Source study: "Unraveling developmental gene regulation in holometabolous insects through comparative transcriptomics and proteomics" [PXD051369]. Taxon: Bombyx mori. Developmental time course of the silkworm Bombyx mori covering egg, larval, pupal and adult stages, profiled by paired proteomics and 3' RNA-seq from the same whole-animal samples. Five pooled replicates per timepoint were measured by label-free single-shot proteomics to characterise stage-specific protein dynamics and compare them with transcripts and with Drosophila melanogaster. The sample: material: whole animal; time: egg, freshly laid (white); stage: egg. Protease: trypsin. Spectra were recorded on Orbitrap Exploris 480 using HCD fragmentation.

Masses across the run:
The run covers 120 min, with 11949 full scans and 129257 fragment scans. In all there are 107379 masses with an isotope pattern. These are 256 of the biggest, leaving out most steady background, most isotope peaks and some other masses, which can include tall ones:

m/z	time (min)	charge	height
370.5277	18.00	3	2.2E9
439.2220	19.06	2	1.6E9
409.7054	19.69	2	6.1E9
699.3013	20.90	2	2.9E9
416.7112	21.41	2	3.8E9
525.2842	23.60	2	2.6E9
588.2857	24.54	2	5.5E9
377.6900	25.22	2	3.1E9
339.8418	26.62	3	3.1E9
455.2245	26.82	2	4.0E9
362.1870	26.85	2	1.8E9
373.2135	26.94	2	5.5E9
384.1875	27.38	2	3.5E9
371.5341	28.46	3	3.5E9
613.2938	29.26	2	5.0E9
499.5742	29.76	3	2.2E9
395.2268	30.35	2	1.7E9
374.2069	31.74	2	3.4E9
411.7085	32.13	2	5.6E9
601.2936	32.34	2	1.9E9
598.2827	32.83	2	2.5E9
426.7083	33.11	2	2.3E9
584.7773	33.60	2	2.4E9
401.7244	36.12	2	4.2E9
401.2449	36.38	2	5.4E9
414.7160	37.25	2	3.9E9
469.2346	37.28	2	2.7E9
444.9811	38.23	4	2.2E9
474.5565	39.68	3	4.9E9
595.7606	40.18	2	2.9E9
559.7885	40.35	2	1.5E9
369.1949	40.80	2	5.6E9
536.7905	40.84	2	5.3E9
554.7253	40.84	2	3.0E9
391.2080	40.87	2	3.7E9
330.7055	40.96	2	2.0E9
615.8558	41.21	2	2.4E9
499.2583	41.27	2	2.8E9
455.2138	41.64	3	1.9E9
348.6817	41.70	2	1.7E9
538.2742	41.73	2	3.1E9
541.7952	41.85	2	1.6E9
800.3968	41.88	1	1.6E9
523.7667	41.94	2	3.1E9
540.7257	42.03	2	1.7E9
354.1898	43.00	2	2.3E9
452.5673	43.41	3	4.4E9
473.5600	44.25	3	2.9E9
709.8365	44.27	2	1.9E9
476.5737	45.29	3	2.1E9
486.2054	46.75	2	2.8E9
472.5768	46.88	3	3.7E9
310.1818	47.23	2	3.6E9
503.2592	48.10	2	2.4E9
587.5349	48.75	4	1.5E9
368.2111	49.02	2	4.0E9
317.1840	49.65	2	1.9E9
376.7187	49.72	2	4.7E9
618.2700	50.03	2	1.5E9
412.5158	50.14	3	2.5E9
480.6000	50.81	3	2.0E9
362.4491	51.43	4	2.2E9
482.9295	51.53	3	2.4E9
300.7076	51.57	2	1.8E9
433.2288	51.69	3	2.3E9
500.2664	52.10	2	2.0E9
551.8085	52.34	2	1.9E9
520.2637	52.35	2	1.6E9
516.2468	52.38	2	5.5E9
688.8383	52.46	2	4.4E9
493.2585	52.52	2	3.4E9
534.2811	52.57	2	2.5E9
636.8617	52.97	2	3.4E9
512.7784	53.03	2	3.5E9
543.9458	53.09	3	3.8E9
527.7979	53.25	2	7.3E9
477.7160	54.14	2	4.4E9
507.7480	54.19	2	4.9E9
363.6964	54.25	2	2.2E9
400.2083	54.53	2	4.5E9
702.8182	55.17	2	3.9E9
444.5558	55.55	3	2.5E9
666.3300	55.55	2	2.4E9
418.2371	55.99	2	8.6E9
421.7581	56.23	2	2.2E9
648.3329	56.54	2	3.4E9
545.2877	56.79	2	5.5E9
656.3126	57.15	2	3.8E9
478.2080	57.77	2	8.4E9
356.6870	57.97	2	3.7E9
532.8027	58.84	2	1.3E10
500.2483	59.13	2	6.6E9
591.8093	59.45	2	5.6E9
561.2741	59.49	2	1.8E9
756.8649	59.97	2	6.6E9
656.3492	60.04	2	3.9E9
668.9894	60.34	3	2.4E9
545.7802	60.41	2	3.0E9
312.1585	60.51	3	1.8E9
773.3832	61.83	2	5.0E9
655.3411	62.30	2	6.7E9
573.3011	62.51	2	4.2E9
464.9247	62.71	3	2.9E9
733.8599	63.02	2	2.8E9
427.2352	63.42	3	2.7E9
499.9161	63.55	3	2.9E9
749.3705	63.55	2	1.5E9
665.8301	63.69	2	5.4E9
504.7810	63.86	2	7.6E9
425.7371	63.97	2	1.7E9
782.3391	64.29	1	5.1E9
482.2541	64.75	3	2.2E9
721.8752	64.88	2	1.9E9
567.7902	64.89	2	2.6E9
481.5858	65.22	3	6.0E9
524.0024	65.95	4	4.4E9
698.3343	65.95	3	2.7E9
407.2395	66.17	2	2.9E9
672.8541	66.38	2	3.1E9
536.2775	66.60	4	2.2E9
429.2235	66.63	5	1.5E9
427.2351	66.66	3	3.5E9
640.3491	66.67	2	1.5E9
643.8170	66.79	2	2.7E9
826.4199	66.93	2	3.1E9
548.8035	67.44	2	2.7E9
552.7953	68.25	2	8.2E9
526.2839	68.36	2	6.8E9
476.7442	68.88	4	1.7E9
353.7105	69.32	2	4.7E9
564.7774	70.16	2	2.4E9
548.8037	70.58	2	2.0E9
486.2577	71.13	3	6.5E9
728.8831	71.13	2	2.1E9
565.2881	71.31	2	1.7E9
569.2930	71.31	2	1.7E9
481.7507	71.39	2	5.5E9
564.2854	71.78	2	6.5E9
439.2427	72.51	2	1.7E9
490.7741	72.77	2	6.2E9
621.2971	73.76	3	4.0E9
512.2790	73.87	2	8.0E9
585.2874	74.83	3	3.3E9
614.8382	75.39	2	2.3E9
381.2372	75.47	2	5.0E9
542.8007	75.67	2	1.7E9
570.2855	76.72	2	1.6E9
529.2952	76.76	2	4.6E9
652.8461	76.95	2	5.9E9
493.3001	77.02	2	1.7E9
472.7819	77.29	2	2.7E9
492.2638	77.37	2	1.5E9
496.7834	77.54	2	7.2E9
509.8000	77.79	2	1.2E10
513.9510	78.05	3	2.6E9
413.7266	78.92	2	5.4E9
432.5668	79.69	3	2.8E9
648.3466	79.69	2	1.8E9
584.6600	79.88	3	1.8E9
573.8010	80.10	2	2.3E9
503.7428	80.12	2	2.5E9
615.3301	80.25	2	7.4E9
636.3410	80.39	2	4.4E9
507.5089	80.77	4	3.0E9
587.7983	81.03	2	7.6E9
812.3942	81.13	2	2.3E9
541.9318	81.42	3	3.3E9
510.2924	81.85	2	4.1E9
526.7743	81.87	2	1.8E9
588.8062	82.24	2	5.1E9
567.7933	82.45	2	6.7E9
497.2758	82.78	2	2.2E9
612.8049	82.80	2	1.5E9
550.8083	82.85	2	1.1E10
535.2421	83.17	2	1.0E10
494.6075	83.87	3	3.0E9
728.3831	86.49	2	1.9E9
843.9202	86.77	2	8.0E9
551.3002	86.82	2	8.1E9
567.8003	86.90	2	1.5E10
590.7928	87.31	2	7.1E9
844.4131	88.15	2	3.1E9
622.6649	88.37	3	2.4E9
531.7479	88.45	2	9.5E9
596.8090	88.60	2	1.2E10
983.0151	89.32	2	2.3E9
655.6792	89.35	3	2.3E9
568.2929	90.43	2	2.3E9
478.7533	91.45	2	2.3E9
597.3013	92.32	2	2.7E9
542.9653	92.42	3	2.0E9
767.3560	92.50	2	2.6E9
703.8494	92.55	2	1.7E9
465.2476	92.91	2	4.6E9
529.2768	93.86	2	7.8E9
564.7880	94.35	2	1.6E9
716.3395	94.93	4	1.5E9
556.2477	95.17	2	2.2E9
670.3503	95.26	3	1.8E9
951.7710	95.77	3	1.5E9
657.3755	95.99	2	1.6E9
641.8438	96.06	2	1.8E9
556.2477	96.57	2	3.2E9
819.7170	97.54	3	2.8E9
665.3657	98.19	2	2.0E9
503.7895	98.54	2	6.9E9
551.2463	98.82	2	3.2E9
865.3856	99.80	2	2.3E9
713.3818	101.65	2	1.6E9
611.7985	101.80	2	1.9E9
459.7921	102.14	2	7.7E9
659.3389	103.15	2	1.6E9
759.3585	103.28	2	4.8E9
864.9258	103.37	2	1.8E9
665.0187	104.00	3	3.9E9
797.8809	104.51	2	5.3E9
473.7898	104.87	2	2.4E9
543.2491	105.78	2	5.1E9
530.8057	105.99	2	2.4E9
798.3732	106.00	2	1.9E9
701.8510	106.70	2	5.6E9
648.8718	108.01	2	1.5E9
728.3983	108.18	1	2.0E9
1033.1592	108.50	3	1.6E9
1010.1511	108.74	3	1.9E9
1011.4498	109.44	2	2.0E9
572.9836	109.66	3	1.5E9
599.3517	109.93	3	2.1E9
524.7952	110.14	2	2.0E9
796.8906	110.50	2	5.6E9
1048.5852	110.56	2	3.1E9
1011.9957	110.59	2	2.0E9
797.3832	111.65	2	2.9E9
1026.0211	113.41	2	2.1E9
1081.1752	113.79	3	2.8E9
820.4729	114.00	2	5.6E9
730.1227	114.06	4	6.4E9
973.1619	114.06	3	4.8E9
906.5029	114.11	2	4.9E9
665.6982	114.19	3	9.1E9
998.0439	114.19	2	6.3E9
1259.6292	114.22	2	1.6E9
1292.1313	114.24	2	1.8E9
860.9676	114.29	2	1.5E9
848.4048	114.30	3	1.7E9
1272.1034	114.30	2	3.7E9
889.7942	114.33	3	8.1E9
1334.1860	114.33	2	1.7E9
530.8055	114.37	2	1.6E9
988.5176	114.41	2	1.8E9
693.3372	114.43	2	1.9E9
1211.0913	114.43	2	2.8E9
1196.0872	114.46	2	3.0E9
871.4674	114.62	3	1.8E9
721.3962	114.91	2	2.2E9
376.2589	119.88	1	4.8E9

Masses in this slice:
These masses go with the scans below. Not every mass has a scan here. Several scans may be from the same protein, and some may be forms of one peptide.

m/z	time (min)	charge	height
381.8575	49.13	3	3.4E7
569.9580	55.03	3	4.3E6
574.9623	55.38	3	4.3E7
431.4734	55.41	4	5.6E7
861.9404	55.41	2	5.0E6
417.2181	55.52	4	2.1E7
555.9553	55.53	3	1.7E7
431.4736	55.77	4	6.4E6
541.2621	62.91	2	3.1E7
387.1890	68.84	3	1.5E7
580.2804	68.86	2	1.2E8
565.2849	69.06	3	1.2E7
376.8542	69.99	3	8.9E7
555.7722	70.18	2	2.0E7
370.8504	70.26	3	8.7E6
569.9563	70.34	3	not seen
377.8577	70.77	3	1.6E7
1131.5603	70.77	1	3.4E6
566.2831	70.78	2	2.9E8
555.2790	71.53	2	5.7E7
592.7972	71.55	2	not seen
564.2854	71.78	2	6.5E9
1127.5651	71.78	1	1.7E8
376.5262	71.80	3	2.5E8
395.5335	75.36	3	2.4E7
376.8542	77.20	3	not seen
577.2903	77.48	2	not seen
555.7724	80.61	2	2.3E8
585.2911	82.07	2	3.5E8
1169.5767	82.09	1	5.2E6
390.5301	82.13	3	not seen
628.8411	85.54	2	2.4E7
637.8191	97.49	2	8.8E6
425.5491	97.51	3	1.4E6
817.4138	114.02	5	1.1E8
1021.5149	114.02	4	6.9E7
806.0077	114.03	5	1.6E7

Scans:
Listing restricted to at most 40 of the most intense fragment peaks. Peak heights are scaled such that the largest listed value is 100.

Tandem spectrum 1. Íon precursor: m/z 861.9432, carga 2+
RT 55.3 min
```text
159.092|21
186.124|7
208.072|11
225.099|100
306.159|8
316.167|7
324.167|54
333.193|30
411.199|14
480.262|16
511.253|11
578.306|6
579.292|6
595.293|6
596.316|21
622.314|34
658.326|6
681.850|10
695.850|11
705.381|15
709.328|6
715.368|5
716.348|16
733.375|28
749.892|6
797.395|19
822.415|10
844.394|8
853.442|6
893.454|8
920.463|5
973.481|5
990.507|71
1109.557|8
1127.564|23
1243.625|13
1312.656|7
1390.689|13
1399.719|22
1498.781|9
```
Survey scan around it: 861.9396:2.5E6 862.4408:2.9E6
Labelled peaks: y2 +WK 333.193; y3 +F 480.262; y4 +D 595.293; y5 +N 709.328; y6 +L 822.415; y7 +A 893.454; y8 +P 990.507; y9 +H 1127.564; y11 +SK[+57.0215] 1399.719; y12 +V 1498.781; y12²⁺ 749.892; b2 +SH 225.099; b3 +V 324.167; b4 +S 411.199; b5 +K[+57.0215] 596.316; b6 +H 733.375; b11 1243.625; b11²⁺ 622.314; b12 +F 1390.689; b12²⁺ 695.850; y2-NH3 316.167; y8-NH3 973.481; y9-H2O 1109.557; b3-H2O 306.159; b5-H2O 578.306; b5-NH3 579.292; b6-H2O 715.368; b6-NH3 716.348; a6 705.381; int(PALND) 511.253; immonium W 159.092
Ranked matches:
- SHVSK[+57.0215]HPALNDFWK (90%)
From: Egg-specific protein (693022, Q17219)

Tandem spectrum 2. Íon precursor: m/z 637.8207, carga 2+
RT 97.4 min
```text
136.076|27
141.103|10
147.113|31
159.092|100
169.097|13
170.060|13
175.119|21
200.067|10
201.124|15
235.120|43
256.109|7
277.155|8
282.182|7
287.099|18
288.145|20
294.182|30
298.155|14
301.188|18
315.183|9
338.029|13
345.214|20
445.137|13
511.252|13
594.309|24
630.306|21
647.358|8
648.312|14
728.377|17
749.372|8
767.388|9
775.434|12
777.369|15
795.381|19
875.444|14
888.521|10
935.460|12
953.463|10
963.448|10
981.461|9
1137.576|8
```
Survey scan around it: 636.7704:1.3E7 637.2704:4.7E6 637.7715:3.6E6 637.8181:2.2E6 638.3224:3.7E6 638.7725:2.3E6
Labelled peaks: y2 +KF 294.182; y9 1137.576; b2 +HP 235.120; b6 648.312; b7 +F 795.381; b8 +W 981.461; y2-NH3 277.155; b3-H2O 288.145; b6-H2O 630.306; b7-H2O 777.369; b8-H2O 963.448; a7 767.388; a8 953.463; int(PA-CO) 141.103; int(PA) 169.097; int(PAL) 282.182; int(WK) 315.183; int(PALND) 511.252; immonium W 159.092
Ranked matches:
- HPALNDFWKF (99%)
From: Egg-specific protein (693022, Q17219)

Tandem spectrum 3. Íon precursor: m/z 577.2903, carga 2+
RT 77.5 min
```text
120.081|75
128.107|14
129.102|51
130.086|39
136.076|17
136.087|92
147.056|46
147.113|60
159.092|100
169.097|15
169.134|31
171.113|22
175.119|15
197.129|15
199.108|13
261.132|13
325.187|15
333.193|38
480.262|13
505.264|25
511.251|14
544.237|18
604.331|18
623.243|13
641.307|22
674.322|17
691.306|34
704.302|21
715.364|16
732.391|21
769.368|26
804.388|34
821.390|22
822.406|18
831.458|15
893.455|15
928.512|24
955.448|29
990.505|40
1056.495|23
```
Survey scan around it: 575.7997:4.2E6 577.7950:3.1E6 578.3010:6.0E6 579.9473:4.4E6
Relative to scan 1, the neutral mass is about 569.31 Da lighter. Recurring here: that scan's y2, y3, y6, y7 and y8. Moved by the same mass: that scan's b11 to 674.322 (b6 here), b12 to 821.390 (b7 here).
Labelled peaks: y1 +K 147.113; y2 +W 333.193; y3 +F 480.262; y6 +LND 822.406; y7 +A 893.455; y8 +P 990.505; b2 +[+26.0157]-HP 261.132; b6 674.322; b7 +F 821.390; y1-H2O 129.102; y1-NH3 130.086; y6-H2O 804.388; a1 136.087; int(PA) 169.097; int(PALND) 511.251; immonium F 120.081; immonium W 159.092
Ranked matches:
- [+26.0157]-HPALNDFWK (75%)
From: Egg-specific protein (693022, Q17219), if the peptide is right

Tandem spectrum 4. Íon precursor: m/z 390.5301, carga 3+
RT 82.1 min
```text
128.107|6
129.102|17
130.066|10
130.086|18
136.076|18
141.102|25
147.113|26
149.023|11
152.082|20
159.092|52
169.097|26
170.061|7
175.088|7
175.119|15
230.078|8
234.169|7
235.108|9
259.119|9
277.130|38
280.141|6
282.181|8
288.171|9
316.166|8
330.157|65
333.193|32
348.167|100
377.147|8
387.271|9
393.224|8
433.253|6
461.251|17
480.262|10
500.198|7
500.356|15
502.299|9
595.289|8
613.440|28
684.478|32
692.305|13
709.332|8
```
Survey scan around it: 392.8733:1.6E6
Against scan 1, the neutral mass is about 553.30 Da lighter. Shared peaks include scan 1's y2, y3, y4 and y5.
Labelled peaks: y1 +K 147.113; y2 +W 333.193; y3 +F 480.262; y4 +D 595.289; y5 +N 709.332; b2 +[+42.0106]-HP 277.130; b3 +A 348.167; b4 +L 461.251; y1-H2O 129.102; y1-NH3 130.086; y2-NH3 316.166; y5-NH3 692.305; b2-H2O 259.119; b3-H2O 330.157; a1 152.082; a4 433.253; int(PA-CO) 141.102; int(PA) 169.097; int(ND) 230.078; int(PAL) 282.181; int(NDF) 377.147; immonium W 159.092
Ranked matches:
- [+42.0106]-HPALNDFWK (85%)
From: Egg-specific protein (693022, Q17219)

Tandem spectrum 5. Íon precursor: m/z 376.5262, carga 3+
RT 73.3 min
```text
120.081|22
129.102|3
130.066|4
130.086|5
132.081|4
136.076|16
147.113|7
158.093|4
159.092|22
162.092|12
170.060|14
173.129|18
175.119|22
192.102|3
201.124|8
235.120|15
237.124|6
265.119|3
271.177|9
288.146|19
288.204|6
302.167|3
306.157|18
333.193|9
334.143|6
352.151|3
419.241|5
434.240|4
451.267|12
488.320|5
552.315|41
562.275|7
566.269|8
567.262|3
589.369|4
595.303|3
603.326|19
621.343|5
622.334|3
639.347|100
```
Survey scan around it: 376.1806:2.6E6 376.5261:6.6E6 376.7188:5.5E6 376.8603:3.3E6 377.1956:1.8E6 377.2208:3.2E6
Against scan 4, the neutral mass is about 42.01 Da lighter. Shared peaks include that scan's y1 and y2. Moved by the same mass: scan 4's b2 to 235.120, b3 to 306.157, b4 to 419.241.
Labelled peaks: y1 +K 147.113; y2 +W 333.193; b2 +HP 235.120; b3 +A 306.157; b4 +L 419.241; y1-H2O 129.102; y1-NH3 130.086; b3-H2O 288.146; immonium F 120.081; immonium W 159.092
Ranked matches:
- HPALNDFWK (99%)
From: Egg-specific protein (693022, Q17219)

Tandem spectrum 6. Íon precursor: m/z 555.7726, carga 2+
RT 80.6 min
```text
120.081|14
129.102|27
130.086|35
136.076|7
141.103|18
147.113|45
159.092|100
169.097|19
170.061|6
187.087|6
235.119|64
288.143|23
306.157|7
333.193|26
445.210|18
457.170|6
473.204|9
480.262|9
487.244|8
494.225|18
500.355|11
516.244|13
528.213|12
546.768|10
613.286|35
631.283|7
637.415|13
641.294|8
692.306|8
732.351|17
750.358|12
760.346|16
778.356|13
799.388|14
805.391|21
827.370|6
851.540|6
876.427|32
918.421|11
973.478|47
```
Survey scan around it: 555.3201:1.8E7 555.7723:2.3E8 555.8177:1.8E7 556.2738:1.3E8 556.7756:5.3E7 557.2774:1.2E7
Relative to scan 5, this peptide measures about 17.03 Da lighter. The peaks in common include that scan's b2, b3, y1 and y2.
Labelled peaks: y1 +K 147.113; y2 +W 333.193; y3 +F 480.262; y5 +N[-17.0265]D 692.306; y6 +L 805.391; y7 +A 876.427; y8 +P 973.478; y8²⁺ 487.244; b2 +HP 235.119; b3 +A 306.157; b6 +LN[-17.0265]D 631.283; b7 +F 778.356; y1-H2O 129.102; y1-NH3 130.086; b3-H2O 288.143; b7-H2O 760.346; a7 750.358; precursor-H2O²⁺ 546.768; int(PA-CO) 141.103; int(PA) 169.097; int(LN[-17.0265]DF) 473.204; int(PALN[-17.0265]D) 494.225; int(PALN[-17.0265]DF) 641.294; immonium F 120.081; immonium W 159.092
Ranked matches:
- HPALN[-17.0265]DFWK (70%)
From: Egg-specific protein (693022, Q17219), if the peptide is right

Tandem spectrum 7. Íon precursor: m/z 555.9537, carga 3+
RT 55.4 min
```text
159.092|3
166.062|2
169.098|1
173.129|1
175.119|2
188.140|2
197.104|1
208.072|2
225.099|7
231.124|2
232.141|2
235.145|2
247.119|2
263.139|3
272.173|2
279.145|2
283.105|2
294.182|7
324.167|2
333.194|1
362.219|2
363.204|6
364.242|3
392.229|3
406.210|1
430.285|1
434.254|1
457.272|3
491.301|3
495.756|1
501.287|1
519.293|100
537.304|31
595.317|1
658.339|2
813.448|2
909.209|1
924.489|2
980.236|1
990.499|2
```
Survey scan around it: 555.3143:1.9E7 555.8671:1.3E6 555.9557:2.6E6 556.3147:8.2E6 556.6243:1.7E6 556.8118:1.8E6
Relative to scan 1, the neutral mass is about 57.03 Da lighter. Shared peaks include that scan's b2, b3, y2 and y8.
Labelled peaks: y2 +WK 333.194; y8 990.499; y8²⁺ 495.756; b2 +SH 225.099; b3 +V 324.167; b6-H2O 658.339; a2 197.104; immonium W 159.092
Ranked matches:
- SHVSKHPALNDFWK (90%)
From: Egg-specific protein (693022, Q17219)

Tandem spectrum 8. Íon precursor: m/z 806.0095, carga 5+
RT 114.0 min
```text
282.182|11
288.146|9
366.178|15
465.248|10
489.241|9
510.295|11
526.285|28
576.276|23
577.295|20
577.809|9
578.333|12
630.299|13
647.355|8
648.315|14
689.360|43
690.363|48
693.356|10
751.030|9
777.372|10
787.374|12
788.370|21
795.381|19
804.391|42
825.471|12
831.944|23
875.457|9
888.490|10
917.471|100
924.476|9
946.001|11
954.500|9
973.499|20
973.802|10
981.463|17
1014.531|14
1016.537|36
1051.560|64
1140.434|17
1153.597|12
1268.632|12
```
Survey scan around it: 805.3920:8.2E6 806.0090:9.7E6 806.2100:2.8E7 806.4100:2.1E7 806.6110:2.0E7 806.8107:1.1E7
Compared with scan 2, the neutral mass is about 2751.38 Da heavier. The peaks in common include that scan's b6, b7 and b8.
Labelled peaks: y4 489.241; y5 +S 576.276; y6 +I 689.360; y7 +D 804.391; y8 +L 917.471; y9 +V 1016.537; y10 +H 1153.597; y10²⁺ 577.295; y11 +D 1268.632; y15²⁺ 831.944; y16²⁺ +L 888.490; y17²⁺ +D 946.001; y18²⁺ +H 1014.531; b6 648.315; b7 +F 795.381; b8 +W 981.463; b19³⁺ 751.030; b3-H2O 288.146; b6-H2O 630.299; b7-H2O 777.372; int(PAL) 282.182; int(LHD) 366.178; int(IDHV) 465.248; int(PAIID) 510.295; int(PAIIDH) 647.355
Ranked matches:
- HPALNDFWKFSNDEIALHDLPAIIDHVLDISGQER (90%)
From: Egg-specific protein (693022, Q17219)

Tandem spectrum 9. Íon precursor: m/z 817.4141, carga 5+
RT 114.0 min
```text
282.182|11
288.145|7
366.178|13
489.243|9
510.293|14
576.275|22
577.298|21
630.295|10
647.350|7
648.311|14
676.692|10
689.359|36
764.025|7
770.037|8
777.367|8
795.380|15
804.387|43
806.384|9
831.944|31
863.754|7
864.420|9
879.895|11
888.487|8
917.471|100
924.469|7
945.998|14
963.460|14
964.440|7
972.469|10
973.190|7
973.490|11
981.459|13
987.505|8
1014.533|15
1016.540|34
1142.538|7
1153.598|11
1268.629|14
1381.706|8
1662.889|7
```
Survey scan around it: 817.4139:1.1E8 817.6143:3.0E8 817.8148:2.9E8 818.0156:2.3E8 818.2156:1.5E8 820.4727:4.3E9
Compared with scan 8, the neutral mass is about 57.02 Da heavier. The peaks in common include scan 8's y9, y10, y10²⁺, y11, y15²⁺, y16²⁺, y17²⁺ and y18²⁺. Shifted by that mass, divided by the ion's charge: scan 8's b19³⁺ to 770.037.
Labelled peaks: y4 489.243; y5 +S 576.275; y6 +I 689.359; y7 +D 804.387; y8 +L 917.471; y9 +V 1016.540; y10 +H 1153.598; y10²⁺ 577.298; y11 +D 1268.629; y12 +I 1381.706; y15 +PAI 1662.889; y15²⁺ 831.944; y16²⁺ +L 888.487; y17²⁺ +D 945.998; y18²⁺ +H 1014.533; y18³⁺ 676.692; b6 648.311; b7 +F 795.380; b8 +W 981.459; b14²⁺ 879.895; b19³⁺ 770.037; b22³⁺ +LPA 863.754; b3-H2O 288.145; b6-H2O 630.295; b7-H2O 777.367; b8-NH3 964.440; int(PAL) 282.182; int(LHD) 366.178; int(PAIID) 510.293; int(PAIIDH) 647.350
Ranked matches:
- HPALNDFWK[+57.0215]FSNDEIALHDLPAIIDHVLDISGQER (60%)
- HPALNDFWKFSND[+57.0215]EIALHDLPAIIDHVLDISGQER (5%)
Same sequence; the site is what is uncertain.
From: Egg-specific protein (693022, Q17219), if the peptide is right

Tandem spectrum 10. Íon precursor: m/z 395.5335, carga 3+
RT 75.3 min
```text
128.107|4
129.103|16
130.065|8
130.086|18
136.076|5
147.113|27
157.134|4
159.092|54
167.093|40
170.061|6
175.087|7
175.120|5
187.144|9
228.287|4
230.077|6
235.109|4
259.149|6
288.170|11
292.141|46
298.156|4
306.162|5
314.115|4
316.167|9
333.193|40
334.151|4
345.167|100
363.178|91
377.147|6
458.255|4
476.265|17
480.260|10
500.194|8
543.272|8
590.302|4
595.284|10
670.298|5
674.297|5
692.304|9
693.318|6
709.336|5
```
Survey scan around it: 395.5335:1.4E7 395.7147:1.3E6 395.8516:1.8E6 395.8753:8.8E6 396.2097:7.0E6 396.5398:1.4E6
Relative to scan 5, this peptide measures about 57.02 Da heavier. The peaks in common include scan 5's y1 and y2. Shifted by that mass: that scan's b2 to 292.141, b3 to 363.178, b4 to 476.265.
Labelled peaks: y1 +K 147.113; y2 +W 333.193; y3 +F 480.260; y4 +D 595.284; y5 +N 709.336; b2 +H[+57.0215]P 292.141; b3 +A 363.178; b4 +L 476.265; b5 +N 590.302; y1-H2O 129.103; y1-NH3 130.086; y2-NH3 316.167; y5-NH3 692.304; b3-H2O 345.167; b4-H2O 458.255; a1 167.093; int(ND) 230.077; int(NDF) 377.147; immonium W 159.092
Ranked matches:
- H[+57.0215]PALNDFWK (50%)
- [+57.0215]-HPALNDFWK (20%)
Same sequence; the site is what is uncertain.
From: Egg-specific protein (693022, Q17219), if the peptide is right

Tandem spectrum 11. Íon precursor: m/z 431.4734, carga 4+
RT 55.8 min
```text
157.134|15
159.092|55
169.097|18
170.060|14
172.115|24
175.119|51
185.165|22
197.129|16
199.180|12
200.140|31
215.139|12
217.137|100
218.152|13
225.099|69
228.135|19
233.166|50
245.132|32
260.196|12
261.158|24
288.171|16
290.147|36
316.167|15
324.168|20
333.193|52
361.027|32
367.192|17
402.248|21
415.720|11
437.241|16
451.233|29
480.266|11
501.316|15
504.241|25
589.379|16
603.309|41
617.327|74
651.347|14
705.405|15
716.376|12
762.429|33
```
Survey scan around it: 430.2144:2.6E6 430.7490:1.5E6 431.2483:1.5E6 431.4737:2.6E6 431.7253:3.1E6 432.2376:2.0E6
Labelled peaks: y2 +WK 333.193; y3 +F 480.266; b2 +SH 225.099; b3 +V 324.168; b6²⁺ +SK[+57.0215]H 367.192; b6³⁺ 245.132; b7²⁺ +P 415.720; b8²⁺ +A 451.233; y2-NH3 316.167; b5-NH3²⁺ 290.147; immonium W 159.092
Ranked matches:
- SHVSK[+57.0215]HPALNDFWK (45%)
- SHVSKH[+57.0215]PALNDFWK (30%)
Same sequence; the site is what is uncertain.
From: Egg-specific protein (693022, Q17219), if the peptide is right

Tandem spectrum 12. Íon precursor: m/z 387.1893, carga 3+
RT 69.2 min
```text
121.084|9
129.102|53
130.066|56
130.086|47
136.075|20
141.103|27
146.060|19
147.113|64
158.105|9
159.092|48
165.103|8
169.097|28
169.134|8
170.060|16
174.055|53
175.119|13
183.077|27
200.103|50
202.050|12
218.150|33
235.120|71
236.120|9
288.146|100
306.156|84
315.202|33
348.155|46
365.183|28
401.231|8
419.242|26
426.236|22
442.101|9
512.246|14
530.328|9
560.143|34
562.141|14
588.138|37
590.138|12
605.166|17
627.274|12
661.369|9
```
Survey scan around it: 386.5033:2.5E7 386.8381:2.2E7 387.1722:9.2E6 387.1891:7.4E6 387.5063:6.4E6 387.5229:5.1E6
Against scan 5, the neutral mass is about 31.99 Da heavier. Shared peaks include that scan's b2, b3, b4 and y1. Shifted by that mass: scan 5's y2 to 365.183.
Labelled peaks: y1 +K 147.113; y2 +W[+31.9898] 365.183; y3 +F 512.246; y4 +D 627.274; b2 +HP 235.120; b3 +A 306.156; b4 +L 419.242; y1-H2O 129.102; y1-NH3 130.086; y2-NH3 348.155; b3-H2O 288.146; b4-H2O 401.231; int(PA-CO) 141.103; int(PA) 169.097; immonium W 159.092
Ranked matches:
- HPALNDFW[+31.9898]K (90%)
From: Egg-specific protein (693022, Q17219)

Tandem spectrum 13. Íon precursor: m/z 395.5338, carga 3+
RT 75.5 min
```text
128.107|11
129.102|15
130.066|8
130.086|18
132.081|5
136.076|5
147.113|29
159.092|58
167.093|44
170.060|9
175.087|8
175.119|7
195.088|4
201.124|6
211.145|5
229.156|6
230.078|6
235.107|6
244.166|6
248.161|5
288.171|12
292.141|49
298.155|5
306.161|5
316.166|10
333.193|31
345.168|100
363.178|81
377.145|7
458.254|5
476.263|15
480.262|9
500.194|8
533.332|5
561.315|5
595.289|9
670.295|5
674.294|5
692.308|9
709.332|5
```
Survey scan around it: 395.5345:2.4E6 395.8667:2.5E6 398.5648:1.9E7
Against scan 5, this peptide measures about 57.02 Da heavier. The peaks in common include that scan's y1 and y2. Shifted by that mass: scan 5's b2 to 292.141, b3 to 363.178, b4 to 476.263.
Labelled peaks: y1 +K 147.113; y2 +W 333.193; y3 +F 480.262; y4 +D 595.289; y5 +N 709.332; b2 +H[+57.0215]P 292.141; b3 +A 363.178; b4 +L 476.263; y1-H2O 129.102; y1-NH3 130.086; y2-NH3 316.166; y5-NH3 692.308; b3-H2O 345.168; b4-H2O 458.254; a1 167.093; int(ND) 230.078; int(NDF) 377.145; immonium W 159.092
Ranked matches:
- H[+57.0215]PALNDFWK (50%)
- [+57.0215]-HPALNDFWK (35%)
Same sequence; the site is what is uncertain.
From: Egg-specific protein (693022, Q17219)

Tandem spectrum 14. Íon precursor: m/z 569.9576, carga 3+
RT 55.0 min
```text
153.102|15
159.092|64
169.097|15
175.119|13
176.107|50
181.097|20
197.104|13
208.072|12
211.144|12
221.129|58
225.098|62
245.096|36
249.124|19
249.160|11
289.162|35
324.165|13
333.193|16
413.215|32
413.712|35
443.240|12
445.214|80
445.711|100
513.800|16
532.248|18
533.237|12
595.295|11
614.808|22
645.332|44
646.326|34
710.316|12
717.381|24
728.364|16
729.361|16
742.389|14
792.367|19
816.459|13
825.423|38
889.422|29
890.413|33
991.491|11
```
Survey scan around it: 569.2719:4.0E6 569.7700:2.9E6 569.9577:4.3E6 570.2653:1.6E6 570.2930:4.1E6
Labelled peaks: y2 +WK 333.193; y12²⁺ 742.389; b2 +SH 225.098; b3 +V 324.165; b11²⁺ 614.808; a2 197.104; immonium W 159.092
Ranked matches:
- SHVSK[+42.0106]HPALNDFWK (20%)
- SHVSKHPALNDFWK[+42.0106] (10%)
Same sequence; the site is what is uncertain.
From: Egg-specific protein (693022, Q17219), if the peptide is right

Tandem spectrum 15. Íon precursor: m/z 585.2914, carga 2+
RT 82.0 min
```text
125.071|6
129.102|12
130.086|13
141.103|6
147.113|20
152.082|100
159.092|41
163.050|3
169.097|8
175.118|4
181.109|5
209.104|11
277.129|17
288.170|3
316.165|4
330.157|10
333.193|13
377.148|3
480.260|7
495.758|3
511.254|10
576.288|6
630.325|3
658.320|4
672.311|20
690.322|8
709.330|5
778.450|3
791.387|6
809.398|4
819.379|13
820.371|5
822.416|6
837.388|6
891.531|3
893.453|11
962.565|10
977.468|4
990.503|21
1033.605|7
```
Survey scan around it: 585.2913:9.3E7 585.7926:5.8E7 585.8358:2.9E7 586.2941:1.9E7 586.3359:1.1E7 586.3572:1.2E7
Same neutral mass as scan 4, in a different charge state and at about the same time. Recurring here: that scan's b2, y1, y2, y3 and y5.
Labelled peaks: y1 +K 147.113; y2 +W 333.193; y3 +F 480.260; y5 +ND 709.330; y6 +L 822.416; y7 +A 893.453; y8 +P 990.503; y8²⁺ 495.758; b2 +[+42.0106]-HP 277.129; b6 690.322; b7 +F 837.388; y1-H2O 129.102; y1-NH3 130.086; y2-NH3 316.165; b3-H2O 330.157; b6-H2O 672.311; b7-H2O 819.379; b7-NH3 820.371; a1 152.082; a7 809.398; precursor-H2O²⁺ 576.288; int(PA-CO) 141.103; int(PA) 169.097; int(NDF) 377.148; int(PALND) 511.254; int(PALNDF) 658.320; immonium W 159.092
Ranked matches:
- [+42.0106]-HPALNDFWK (85%)
From: Egg-specific protein (693022, Q17219)

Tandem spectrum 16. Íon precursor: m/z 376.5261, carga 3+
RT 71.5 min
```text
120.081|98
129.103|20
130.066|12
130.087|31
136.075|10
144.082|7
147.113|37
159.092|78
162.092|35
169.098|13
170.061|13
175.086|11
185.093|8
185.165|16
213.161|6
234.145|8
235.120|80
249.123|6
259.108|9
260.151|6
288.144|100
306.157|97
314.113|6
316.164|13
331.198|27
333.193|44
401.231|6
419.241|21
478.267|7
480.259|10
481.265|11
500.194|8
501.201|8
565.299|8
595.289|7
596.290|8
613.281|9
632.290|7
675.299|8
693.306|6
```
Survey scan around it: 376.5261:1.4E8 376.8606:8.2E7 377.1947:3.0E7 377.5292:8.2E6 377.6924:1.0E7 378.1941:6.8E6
Same precursor as scan 5, but 2 min earlier. Shared peaks include scan 5's b2, b3, b4, y1 and y2.
Labelled peaks: y1 +K 147.113; y2 +W 333.193; y3 +F 480.259; y4 +D 595.289; b2 +HP 235.120; b3 +A 306.157; b4 +L 419.241; y1-H2O 129.103; y1-NH3 130.087; y2-NH3 316.164; b3-H2O 288.144; b4-H2O 401.231; int(PA) 169.098; immonium F 120.081; immonium W 159.092
Ranked matches:
- HPALNDFWK (99%)
From: Egg-specific protein (693022, Q17219)

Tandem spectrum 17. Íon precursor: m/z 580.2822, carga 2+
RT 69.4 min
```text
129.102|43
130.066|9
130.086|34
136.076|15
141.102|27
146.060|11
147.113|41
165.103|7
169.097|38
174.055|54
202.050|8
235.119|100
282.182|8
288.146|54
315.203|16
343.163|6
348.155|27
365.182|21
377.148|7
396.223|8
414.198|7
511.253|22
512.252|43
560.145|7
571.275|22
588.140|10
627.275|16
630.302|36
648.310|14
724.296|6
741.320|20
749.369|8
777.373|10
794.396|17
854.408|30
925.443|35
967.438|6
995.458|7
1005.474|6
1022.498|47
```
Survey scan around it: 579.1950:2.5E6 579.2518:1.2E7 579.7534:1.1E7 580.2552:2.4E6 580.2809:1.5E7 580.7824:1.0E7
The same neutral mass as scan 12, at another charge and at about the same time. Recurring here: scan 12's b2, y1, y2, y3 and y4.
Labelled peaks: y1 +K 147.113; y2 +W[+31.9898] 365.182; y3 +F 512.252; y4 +D 627.275; y5 +N 741.320; y6 +L 854.408; y7 +A 925.443; y8 +P 1022.498; b2 +HP 235.119; b6 648.310; y1-H2O 129.102; y1-NH3 130.086; y2-NH3 348.155; y5-NH3 724.296; y8-NH3 1005.474; b3-H2O 288.146; b6-H2O 630.302; b7-H2O 777.373; precursor-H2O²⁺ 571.275; int(PA-CO) 141.102; int(PA) 169.097; int(PAL) 282.182; int(LND) 343.163; int(NDF) 377.148; int(PALN) 396.223; int(ALND) 414.198; int(PALND) 511.253
Ranked matches:
- HPALNDFW[+31.9898]K (90%)
From: Egg-specific protein (693022, Q17219)

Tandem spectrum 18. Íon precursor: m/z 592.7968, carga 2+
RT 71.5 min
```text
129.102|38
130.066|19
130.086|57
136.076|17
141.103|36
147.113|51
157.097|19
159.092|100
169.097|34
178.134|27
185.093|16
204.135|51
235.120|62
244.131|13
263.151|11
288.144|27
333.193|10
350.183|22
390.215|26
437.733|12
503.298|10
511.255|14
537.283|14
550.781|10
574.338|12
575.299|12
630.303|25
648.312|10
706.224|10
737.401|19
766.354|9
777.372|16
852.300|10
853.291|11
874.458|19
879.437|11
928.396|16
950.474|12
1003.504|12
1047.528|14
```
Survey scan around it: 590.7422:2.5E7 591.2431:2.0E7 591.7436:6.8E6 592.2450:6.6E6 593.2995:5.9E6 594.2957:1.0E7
Labelled peaks: no assignments
Ranked matches: no reliable match

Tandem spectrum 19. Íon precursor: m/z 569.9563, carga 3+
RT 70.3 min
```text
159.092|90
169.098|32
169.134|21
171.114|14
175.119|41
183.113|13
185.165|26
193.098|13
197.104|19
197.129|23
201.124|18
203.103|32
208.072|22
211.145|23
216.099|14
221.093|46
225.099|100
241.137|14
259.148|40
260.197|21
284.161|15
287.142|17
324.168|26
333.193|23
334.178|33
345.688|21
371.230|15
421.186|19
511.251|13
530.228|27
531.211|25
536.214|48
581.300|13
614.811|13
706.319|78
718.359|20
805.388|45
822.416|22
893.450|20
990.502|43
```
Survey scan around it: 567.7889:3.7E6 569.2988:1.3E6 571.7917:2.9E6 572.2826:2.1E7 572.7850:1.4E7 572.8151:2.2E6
Compared with scan 1, this peptide measures about 15.02 Da lighter. Recurring here: scan 1's b2, b3, y2, y6, y7 and y8. Moved by the same mass, divided by the ion's charge: that scan's b5 to 581.300, b6 to 718.359, b11²⁺ to 614.811.
Labelled peaks: y2 +WK 333.193; y6 822.416; y7 +A 893.450; y8 +P 990.502; b2 +SH 225.099; b3 +V 324.168; b5 +SK[+42.0106] 581.300; b6 +H 718.359; b11²⁺ 614.811; y6-NH3 805.388; a2 197.104; int(PALND) 511.251; immonium W 159.092
Ranked matches:
- SHVSK[+42.0106]HPALNDFWK (85%)
From: Egg-specific protein (693022, Q17219)

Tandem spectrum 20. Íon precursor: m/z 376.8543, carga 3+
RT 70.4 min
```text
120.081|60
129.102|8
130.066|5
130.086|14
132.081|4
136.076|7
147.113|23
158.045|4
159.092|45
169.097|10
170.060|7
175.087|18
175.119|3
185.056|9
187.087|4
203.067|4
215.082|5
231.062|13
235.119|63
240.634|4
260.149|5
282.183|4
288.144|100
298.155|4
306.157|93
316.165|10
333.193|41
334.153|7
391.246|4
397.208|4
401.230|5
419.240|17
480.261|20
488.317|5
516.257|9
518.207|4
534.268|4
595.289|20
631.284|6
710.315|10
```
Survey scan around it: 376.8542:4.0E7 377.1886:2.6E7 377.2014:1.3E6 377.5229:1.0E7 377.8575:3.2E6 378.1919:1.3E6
Relative to scan 5, the neutral mass is about 0.98 Da heavier. The peaks in common include that scan's b2, b3, b4, y1 and y2.
Labelled peaks: y1 +K 147.113; y2 +W 333.193; y3 +F 480.261; y3²⁺ 240.634; y4 +D 595.289; y5 +N[+0.9840] 710.315; b2 +HP 235.119; b3 +A 306.157; b4 +L 419.240; b5 +N[+0.9840] 534.268; y1-H2O 129.102; y1-NH3 130.086; y2-NH3 316.165; b3-H2O 288.144; b4-H2O 401.230; b5-H2O 516.257; b6-H2O 631.284; a4 391.246; int(PA) 169.097; int(N[+0.9840]D-CO) 203.067; int(N[+0.9840]D) 231.062; int(PAL) 282.183; int(FW) 334.153; int(PALN[+0.9840]) 397.208; immonium F 120.081; immonium W 159.092
Ranked matches:
- HPALN[+0.9840]DFWK (99%)
From: Egg-specific protein (693022, Q17219)

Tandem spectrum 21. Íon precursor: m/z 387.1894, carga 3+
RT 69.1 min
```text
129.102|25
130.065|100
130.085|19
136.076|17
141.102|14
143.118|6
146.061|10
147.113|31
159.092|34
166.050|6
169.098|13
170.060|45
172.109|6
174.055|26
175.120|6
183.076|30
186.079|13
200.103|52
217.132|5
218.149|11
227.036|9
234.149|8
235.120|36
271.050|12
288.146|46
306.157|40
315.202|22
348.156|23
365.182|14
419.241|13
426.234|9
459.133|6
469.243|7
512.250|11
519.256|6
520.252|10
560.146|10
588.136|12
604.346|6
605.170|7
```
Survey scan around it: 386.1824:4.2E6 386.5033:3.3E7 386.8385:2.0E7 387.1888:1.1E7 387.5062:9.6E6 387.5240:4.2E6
Same precursor as scan 12 and at about the same time. Recurring here: that scan's b2, b3, b4, y1, y2 and y3.
Labelled peaks: y1 +K 147.113; y2 +W[+31.9898] 365.182; y3 +F 512.250; b2 +HP 235.120; b3 +A 306.157; b4 +L 419.241; y1-H2O 129.102; y1-NH3 130.085; y2-NH3 348.156; b3-H2O 288.146; immonium W 159.092
Ranked matches:
- HPALNDFW[+31.9898]K (90%)
From: Egg-specific protein (693022, Q17219)

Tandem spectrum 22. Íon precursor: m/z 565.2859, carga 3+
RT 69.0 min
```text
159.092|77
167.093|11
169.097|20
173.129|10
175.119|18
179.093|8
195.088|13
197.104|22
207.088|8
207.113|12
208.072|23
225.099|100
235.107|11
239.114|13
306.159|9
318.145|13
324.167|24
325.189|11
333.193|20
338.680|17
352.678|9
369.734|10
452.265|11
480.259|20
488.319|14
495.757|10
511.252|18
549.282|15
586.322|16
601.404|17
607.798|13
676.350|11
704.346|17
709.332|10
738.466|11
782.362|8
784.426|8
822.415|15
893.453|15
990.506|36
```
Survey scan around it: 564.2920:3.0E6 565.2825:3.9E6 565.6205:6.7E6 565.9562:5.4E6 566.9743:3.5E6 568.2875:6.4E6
Against scan 7, the neutral mass is about 28.00 Da heavier. The peaks in common include that scan's b2, b3, y2, y8 and y8²⁺.
Labelled peaks: y2 +WK 333.193; y3 +F 480.259; y5 +ND 709.332; y6 +L 822.415; y7 +A 893.453; y8 +P 990.506; y8²⁺ 495.757; b2 +SH 225.099; b3 +V 324.167; b6 +SK[+27.9949]H 704.346; b6²⁺ 352.678; b11²⁺ 607.798; b2-H2O 207.088; b3-H2O 306.159; b5-H2O 549.282; a2 197.104; a6 676.350; int(PA) 169.097; int(PALND) 511.252; immonium W 159.092
Ranked matches:
- SHVSK[+27.9949]HPALNDFWK (80%)
- SHVS[+27.9949]KHPALNDFWK (10%)
Same sequence; the site is what is uncertain.
From: Egg-specific protein (693022, Q17219)

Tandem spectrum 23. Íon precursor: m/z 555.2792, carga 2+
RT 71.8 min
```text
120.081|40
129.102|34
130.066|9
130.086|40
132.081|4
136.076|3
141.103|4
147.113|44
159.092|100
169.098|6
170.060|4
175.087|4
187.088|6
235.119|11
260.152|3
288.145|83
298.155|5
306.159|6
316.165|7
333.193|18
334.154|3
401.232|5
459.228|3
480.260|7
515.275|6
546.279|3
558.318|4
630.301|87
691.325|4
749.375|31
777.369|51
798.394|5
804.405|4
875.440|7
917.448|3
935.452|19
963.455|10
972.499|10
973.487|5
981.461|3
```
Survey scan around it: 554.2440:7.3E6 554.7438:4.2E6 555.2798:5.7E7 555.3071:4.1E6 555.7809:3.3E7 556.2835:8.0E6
Relative to scan 16, this peptide measures about 18.01 Da lighter. The peaks in common include scan 16's b2, b3, y1, y2 and y3.
Labelled peaks: y1 +K 147.113; y2 +W 333.193; y3 +F 480.260; y5 +ND[-18.0106] 691.325; y6 +L 804.405; y7 +A 875.440; y8 +P 972.499; b2 +HP 235.119; b3 +A 306.159; b6 +LND[-18.0106] 630.301; b7 +F 777.369; b8 +W 963.455; y1-H2O 129.102; y1-NH3 130.086; y2-NH3 316.165; b3-H2O 288.145; b4-H2O 401.232; b5-H2O 515.275; a7 749.375; a8 935.452; precursor-H2O²⁺ 546.279; int(PA-CO) 141.103; int(PA) 169.098; int(FW) 334.154; immonium F 120.081; immonium W 159.092
Ranked matches:
- HPALND[-18.0106]FWK (75%)
From: Egg-specific protein (693022, Q17219), if the peptide is right

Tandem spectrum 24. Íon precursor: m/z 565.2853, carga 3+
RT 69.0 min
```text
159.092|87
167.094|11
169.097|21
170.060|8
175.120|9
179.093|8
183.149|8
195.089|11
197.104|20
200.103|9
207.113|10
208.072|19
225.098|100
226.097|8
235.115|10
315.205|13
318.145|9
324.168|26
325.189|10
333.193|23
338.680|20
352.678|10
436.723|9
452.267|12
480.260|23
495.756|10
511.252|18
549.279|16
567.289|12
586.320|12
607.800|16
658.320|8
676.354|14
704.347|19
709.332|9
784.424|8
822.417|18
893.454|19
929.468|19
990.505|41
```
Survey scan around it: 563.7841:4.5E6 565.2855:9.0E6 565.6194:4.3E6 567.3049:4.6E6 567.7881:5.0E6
Compared with scan 7, this peptide measures about 27.99 Da heavier. The peaks in common include scan 7's b2, b3, y2, y8 and y8²⁺.
Labelled peaks: y2 +WK 333.193; y3 +F 480.260; y5 +ND 709.332; y6 +L 822.417; y7 +A 893.454; y8 +P 990.505; y8²⁺ 495.756; b2 +SH 225.098; b3 +V 324.168; b5 +SK[+27.9949] 567.289; b6 +H 704.347; b6²⁺ 352.678; b8²⁺ +PA 436.723; b11²⁺ +LND 607.800; b5-H2O 549.279; a2 197.104; a6 676.354; int(PA) 169.097; int(PALND) 511.252; int(PALNDF) 658.320; immonium W 159.092
Ranked matches:
- SHVSK[+27.9949]HPALNDFWK (85%)
From: Egg-specific protein (693022, Q17219)

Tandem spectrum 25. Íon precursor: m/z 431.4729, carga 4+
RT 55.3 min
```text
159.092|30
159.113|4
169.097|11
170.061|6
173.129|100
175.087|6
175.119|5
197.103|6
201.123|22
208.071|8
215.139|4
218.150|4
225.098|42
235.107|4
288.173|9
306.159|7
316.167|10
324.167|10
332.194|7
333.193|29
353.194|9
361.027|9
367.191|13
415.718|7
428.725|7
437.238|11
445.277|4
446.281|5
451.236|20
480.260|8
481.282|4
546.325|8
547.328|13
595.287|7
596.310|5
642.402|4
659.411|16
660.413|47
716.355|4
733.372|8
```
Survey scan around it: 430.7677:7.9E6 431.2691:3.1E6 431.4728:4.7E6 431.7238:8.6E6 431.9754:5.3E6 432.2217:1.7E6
The same neutral mass as scan 1, in a different charge state and at about the same time. The peaks in common include that scan's b2, b3, b5, b6, y2, y3 and y4.
Labelled peaks: y2 +WK 333.193; y3 +F 480.260; y4 +D 595.287; b2 +SH 225.098; b3 +V 324.167; b5 +SK[+57.0215] 596.310; b6 +H 733.372; b6²⁺ 367.191; b7²⁺ +P 415.718; b8²⁺ +A 451.236; y2-NH3 316.167; b3-H2O 306.159; b6-NH3 716.355; a2 197.103; immonium W 159.092
Ranked matches:
- SHVSK[+57.0215]HPALNDFWK (50%)
- SHVSKH[+57.0215]PALNDFWK (20%)
Same sequence; the site is what is uncertain.
From: Egg-specific protein (693022, Q17219), if the peptide is right

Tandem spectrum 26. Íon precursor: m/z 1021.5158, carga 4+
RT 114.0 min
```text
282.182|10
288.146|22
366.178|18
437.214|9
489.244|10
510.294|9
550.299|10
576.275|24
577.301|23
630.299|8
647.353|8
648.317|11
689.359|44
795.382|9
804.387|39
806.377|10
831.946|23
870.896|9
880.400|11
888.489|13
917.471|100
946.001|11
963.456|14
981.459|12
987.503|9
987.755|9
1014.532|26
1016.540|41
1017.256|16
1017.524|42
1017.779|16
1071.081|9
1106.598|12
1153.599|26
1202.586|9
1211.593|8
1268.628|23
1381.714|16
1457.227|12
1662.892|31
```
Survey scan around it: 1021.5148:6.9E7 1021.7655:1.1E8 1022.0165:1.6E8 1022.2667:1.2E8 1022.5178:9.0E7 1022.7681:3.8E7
Against scan 8, this peptide measures about 57.02 Da heavier. The peaks in common include scan 8's y9, y10, y10²⁺, y11, y15²⁺, y16²⁺, y17²⁺ and y18²⁺.
Labelled peaks: y4 489.244; y5 +S 576.275; y6 +I 689.359; y7 +D 804.387; y8 +L 917.471; y9 +V 1016.540; y10 +H 1153.599; y10²⁺ 577.301; y11 +D 1268.628; y12 +I 1381.714; y15 +PAI 1662.892; y15²⁺ 831.946; y16²⁺ +L 888.489; y17²⁺ +D 946.001; y18²⁺ +H 1014.532; y19²⁺ +L 1071.081; y20²⁺ +A 1106.598; b6 648.317; b7 +F 795.382; b8 +W 981.459; b3-H2O 288.146; b6-H2O 630.299; b8-H2O 963.456; b13-H2O²⁺ 806.377; b14-H2O²⁺ 870.896; b25-NH3²⁺ 1457.227; precursor-NH3⁴⁺ 1017.256; int(PAL) 282.182; int(LHD) 366.178; int(ALHD) 437.214; int(PAIID) 510.294; int(PAIIDH) 647.353
Ranked matches:
- HPALNDFWK[+57.0215]FSNDEIALHDLPAIIDHVLDISGQER (60%)
- HPALNDFWKFSND[+57.0215]EIALHDLPAIIDHVLDISGQER (5%)
Same sequence; the site is what is uncertain.
From: Egg-specific protein (693022, Q17219), if the peptide is right

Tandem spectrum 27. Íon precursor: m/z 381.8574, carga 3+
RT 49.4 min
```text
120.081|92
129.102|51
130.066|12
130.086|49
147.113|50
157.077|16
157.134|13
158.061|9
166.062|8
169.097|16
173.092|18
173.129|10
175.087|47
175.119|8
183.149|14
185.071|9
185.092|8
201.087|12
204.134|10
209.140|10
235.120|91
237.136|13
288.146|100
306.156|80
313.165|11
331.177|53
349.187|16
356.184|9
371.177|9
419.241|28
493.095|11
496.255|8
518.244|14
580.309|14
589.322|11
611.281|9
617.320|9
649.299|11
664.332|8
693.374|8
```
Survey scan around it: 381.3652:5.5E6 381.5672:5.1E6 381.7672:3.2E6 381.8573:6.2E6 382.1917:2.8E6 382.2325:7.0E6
Compared with scan 5, this peptide measures about 15.99 Da heavier. The peaks in common include scan 5's b2, b3, b4 and y1. Moved by the same mass: scan 5's y2 to 349.187.
Labelled peaks: y1 +K 147.113; y2 +W[+15.9949] 349.187; y3 +F 496.255; y4 +D 611.281; b2 +HP 235.120; b3 +A 306.156; b4 +L 419.241; y1-H2O 129.102; y1-NH3 130.086; y2-H2O 331.177; b3-H2O 288.146; int(PA) 169.097; immonium F 120.081
Ranked matches:
- HPALNDFW[+15.9949]K (90%)
From: Egg-specific protein (693022, Q17219)

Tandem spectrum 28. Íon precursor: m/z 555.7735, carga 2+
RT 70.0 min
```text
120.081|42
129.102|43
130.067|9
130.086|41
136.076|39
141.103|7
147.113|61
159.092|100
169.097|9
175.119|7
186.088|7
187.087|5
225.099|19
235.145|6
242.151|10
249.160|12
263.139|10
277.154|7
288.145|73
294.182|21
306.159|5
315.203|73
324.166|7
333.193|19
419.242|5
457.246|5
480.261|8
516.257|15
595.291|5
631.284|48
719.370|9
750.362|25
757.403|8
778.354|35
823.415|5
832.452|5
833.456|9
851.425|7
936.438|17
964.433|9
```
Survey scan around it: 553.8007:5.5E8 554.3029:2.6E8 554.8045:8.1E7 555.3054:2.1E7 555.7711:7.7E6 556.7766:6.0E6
Against scan 16, the neutral mass is about 17.02 Da lighter. Recurring here: scan 16's b3, b4, y1, y2, y3 and y4.
Labelled peaks: y1 +K 147.113; y2 +W 333.193; y3 +F 480.261; y4 +D 595.291; b3 +HPA 306.159; b4 +L 419.242; b5 +N[-17.0265] 516.257; b6 +D 631.284; b7 +F 778.354; b8 +W 964.433; y1-H2O 129.102; y1-NH3 130.086; b3-H2O 288.145; a7 750.362; a8 936.438; int(PA-CO) 141.103; int(PA) 169.097; immonium F 120.081; immonium W 159.092
Ranked matches:
- HPALN[-17.0265]DFWK (90%)
From: Egg-specific protein (693022, Q17219)

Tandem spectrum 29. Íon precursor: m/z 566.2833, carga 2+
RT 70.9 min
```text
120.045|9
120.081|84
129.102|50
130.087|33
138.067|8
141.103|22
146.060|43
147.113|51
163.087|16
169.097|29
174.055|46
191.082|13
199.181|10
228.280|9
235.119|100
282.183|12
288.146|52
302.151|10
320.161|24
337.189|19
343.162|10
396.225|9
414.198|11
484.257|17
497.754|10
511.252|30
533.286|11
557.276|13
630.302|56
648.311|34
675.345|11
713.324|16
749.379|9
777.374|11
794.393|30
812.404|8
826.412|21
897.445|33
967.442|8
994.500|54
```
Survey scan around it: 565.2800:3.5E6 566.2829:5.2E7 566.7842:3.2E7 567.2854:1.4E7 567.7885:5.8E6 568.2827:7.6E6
Relative to scan 5, this peptide measures about 4.00 Da heavier. Shared peaks include scan 5's b2 and y1. Shifted by that mass: that scan's y2 to 337.189.
Labelled peaks: y1 +K 147.113; y2 +W[+3.9949] 337.189; y3 +F 484.257; y5 +ND 713.324; y6 +L 826.412; y7 +A 897.445; y8 +P 994.500; y8²⁺ 497.754; b2 +HP 235.119; b5 +ALN 533.286; b6 +D 648.311; y1-H2O 129.102; y1-NH3 130.087; y2-NH3 320.161; b3-H2O 288.146; b6-H2O 630.302; b7-H2O 777.374; b8-H2O 967.442; precursor-H2O²⁺ 557.276; int(PA-CO) 141.103; int(PA) 169.097; int(PAL) 282.183; int(LND) 343.162; int(PALN) 396.225; int(ALND) 414.198; int(PALND) 511.252; immonium F 120.081
Ranked matches:
- HPALNDFW[+3.9949]K (90%)
From: Egg-specific protein (693022, Q17219)

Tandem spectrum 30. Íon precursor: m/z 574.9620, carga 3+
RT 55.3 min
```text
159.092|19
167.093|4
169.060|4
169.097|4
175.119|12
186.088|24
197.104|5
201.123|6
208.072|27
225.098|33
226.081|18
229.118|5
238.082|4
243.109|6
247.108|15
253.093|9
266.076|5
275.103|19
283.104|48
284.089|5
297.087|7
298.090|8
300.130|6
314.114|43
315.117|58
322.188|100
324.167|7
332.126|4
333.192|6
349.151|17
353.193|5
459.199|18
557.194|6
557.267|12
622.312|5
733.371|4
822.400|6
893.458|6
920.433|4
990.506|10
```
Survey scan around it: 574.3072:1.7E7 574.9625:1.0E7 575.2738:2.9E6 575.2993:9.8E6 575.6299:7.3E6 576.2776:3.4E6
Labelled peaks: y2 +WK 333.192; y7 893.458; y8 +P 990.506; b2 +SH 225.098; b3 +V 324.167; b6 +SK[+57.0215]H 733.371; b11²⁺ 622.312; a2 197.104; immonium W 159.092
Ranked matches:
- SHVSK[+57.0215]HPALNDFWK (45%)
- SHVSKH[+57.0215]PALNDFWK (30%)
Same sequence; the site is what is uncertain.
From: Egg-specific protein (693022, Q17219), if the peptide is right

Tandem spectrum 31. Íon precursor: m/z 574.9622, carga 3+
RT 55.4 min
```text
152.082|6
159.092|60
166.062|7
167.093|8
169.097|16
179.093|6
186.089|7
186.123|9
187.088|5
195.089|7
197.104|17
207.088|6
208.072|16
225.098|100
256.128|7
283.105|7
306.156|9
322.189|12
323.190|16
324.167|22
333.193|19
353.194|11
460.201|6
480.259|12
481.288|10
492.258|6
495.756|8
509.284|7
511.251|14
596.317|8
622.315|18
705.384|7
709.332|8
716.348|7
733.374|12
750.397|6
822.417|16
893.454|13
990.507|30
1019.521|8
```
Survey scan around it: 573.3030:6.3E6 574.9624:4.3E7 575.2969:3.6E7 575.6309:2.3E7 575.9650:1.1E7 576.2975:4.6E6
Same neutral mass as scan 1, at another charge and at about the same time. Shared peaks include scan 1's b6, b11²⁺, y2, y3, y5, y6, y7 and y8.
Labelled peaks: y2 +WK 333.193; y3 +F 480.259; y5 +ND 709.332; y6 +L 822.417; y7 +A 893.454; y8 +P 990.507; y8²⁺ 495.756; b2 +SH 225.098; b3 +V 324.167; b5 +SK[+57.0215] 596.317; b6 +H 733.374; b11²⁺ 622.315; b2-H2O 207.088; b3-H2O 306.156; b6-NH3 716.348; a2 197.104; a6 705.384; int(PA) 169.097; int(HVSK[+57.0215]) 509.284; int(PALND) 511.251; immonium W 159.092
Ranked matches:
- SHVSK[+57.0215]HPALNDFWK (65%)
- SHVSKH[+57.0215]PALNDFWK (10%)
Same sequence; the site is what is uncertain.
From: Egg-specific protein (693022, Q17219), if the peptide is right

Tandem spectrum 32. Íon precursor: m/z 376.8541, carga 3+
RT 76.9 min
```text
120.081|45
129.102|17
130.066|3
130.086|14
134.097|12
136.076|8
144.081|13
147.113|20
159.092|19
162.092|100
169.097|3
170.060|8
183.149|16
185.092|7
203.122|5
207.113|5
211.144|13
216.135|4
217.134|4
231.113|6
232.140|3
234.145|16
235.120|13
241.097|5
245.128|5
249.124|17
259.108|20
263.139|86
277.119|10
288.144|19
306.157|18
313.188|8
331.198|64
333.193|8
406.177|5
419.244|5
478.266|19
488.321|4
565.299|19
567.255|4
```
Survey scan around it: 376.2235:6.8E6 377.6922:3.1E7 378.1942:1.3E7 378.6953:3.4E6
Same precursor as scan 20, but 7 min later. The peaks in common include that scan's b2, b3, b4, y1 and y2.
Labelled peaks: y1 +K 147.113; y2 +W 333.193; b2 +HP 235.120; b3 +A 306.157; b4 +L 419.244; y1-H2O 129.102; y1-NH3 130.086; b3-H2O 288.144; immonium F 120.081; immonium W 159.092
Ranked matches:
- HPALN[+0.9840]DFWK (90%)
From: Egg-specific protein (693022, Q17219)

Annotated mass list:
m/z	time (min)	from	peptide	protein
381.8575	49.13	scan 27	HPALNDFW[+15.9949]K	Egg-specific protein (Q17219)
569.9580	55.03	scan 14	SHVSK[+42.0106]HPALNDFWK (only a guess)	Egg-specific protein (Q17219), if the peptide is right
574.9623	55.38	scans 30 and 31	SHVSK[+57.0215]HPALNDFWK (uncertain)	Egg-specific protein (Q17219), if the peptide is right
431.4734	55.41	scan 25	SHVSK[+57.0215]HPALNDFWK (uncertain)	Egg-specific protein (Q17219), if the peptide is right
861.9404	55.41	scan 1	SHVSK[+57.0215]HPALNDFWK	Egg-specific protein (Q17219)
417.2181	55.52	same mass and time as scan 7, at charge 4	SHVSKHPALNDFWK	Egg-specific protein (Q17219)
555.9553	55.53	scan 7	SHVSKHPALNDFWK	Egg-specific protein (Q17219)
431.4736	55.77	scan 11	SHVSK[+57.0215]HPALNDFWK (only a guess)	Egg-specific protein (Q17219), if the peptide is right
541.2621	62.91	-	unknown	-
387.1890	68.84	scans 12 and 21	HPALNDFW[+31.9898]K	Egg-specific protein (Q17219)
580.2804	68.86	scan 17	HPALNDFW[+31.9898]K	Egg-specific protein (Q17219)
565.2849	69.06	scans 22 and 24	SHVSK[+27.9949]HPALNDFWK	Egg-specific protein (Q17219)
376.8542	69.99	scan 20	HPALN[+0.9840]DFWK	Egg-specific protein (Q17219)
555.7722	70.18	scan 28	HPALN[-17.0265]DFWK	Egg-specific protein (Q17219)
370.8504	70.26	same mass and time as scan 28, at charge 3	HPALN[-17.0265]DFWK	Egg-specific protein (Q17219)
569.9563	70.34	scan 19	SHVSK[+42.0106]HPALNDFWK	Egg-specific protein (Q17219)
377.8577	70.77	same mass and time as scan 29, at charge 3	HPALNDFW[+3.9949]K	Egg-specific protein (Q17219)
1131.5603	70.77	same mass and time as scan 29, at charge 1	HPALNDFW[+3.9949]K	Egg-specific protein (Q17219)
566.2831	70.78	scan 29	HPALNDFW[+3.9949]K	Egg-specific protein (Q17219)
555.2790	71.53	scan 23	HPALND[-18.0106]FWK (uncertain)	Egg-specific protein (Q17219), if the peptide is right
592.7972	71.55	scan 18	unknown	-
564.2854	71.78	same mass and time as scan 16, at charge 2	HPALNDFWK	Egg-specific protein (Q17219)
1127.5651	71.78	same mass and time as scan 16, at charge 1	HPALNDFWK	Egg-specific protein (Q17219)
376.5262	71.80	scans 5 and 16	HPALNDFWK	Egg-specific protein (Q17219)
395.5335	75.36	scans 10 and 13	H[+57.0215]PALNDFWK (uncertain)	Egg-specific protein (Q17219), if the peptide is right
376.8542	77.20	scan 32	HPALN[+0.9840]DFWK	Egg-specific protein (Q17219)
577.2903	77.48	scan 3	[+26.0157]-HPALNDFWK (uncertain)	Egg-specific protein (Q17219), if the peptide is right
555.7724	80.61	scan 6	HPALN[-17.0265]DFWK (uncertain)	Egg-specific protein (Q17219), if the peptide is right
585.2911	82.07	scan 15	[+42.0106]-HPALNDFWK	Egg-specific protein (Q17219)
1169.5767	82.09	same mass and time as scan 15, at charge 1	[+42.0106]-HPALNDFWK	Egg-specific protein (Q17219)
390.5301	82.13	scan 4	[+42.0106]-HPALNDFWK	Egg-specific protein (Q17219)
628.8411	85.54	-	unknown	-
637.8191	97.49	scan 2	HPALNDFWKF	Egg-specific protein (Q17219)
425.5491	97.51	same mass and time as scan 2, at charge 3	HPALNDFWKF	Egg-specific protein (Q17219)
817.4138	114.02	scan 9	HPALNDFWK[+57.0215]FSNDEIALHDLPAIIDHVLDISGQER (uncertain)	Egg-specific protein (Q17219), if the peptide is right
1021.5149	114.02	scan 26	HPALNDFWK[+57.0215]FSNDEIALHDLPAIIDHVLDISGQER (uncertain)	Egg-specific protein (Q17219), if the peptide is right
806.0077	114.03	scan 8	HPALNDFWKFSNDEIALHDLPAIIDHVLDISGQER	Egg-specific protein (Q17219)

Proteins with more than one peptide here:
- Scans 1, 2, 4, 5, 7, 8, 12, 13, 15, 16, 17, 19, 20, 21, 22, 24, 27, 28, 29 and 32: 4 peptides of Egg-specific protein (693022, Q17219). These scans cover residues 282-321 of its 559 residues. Scans 3, 6, 9, 10, 11, 14, 23, 25, 26, 30 and 31 may belong here too.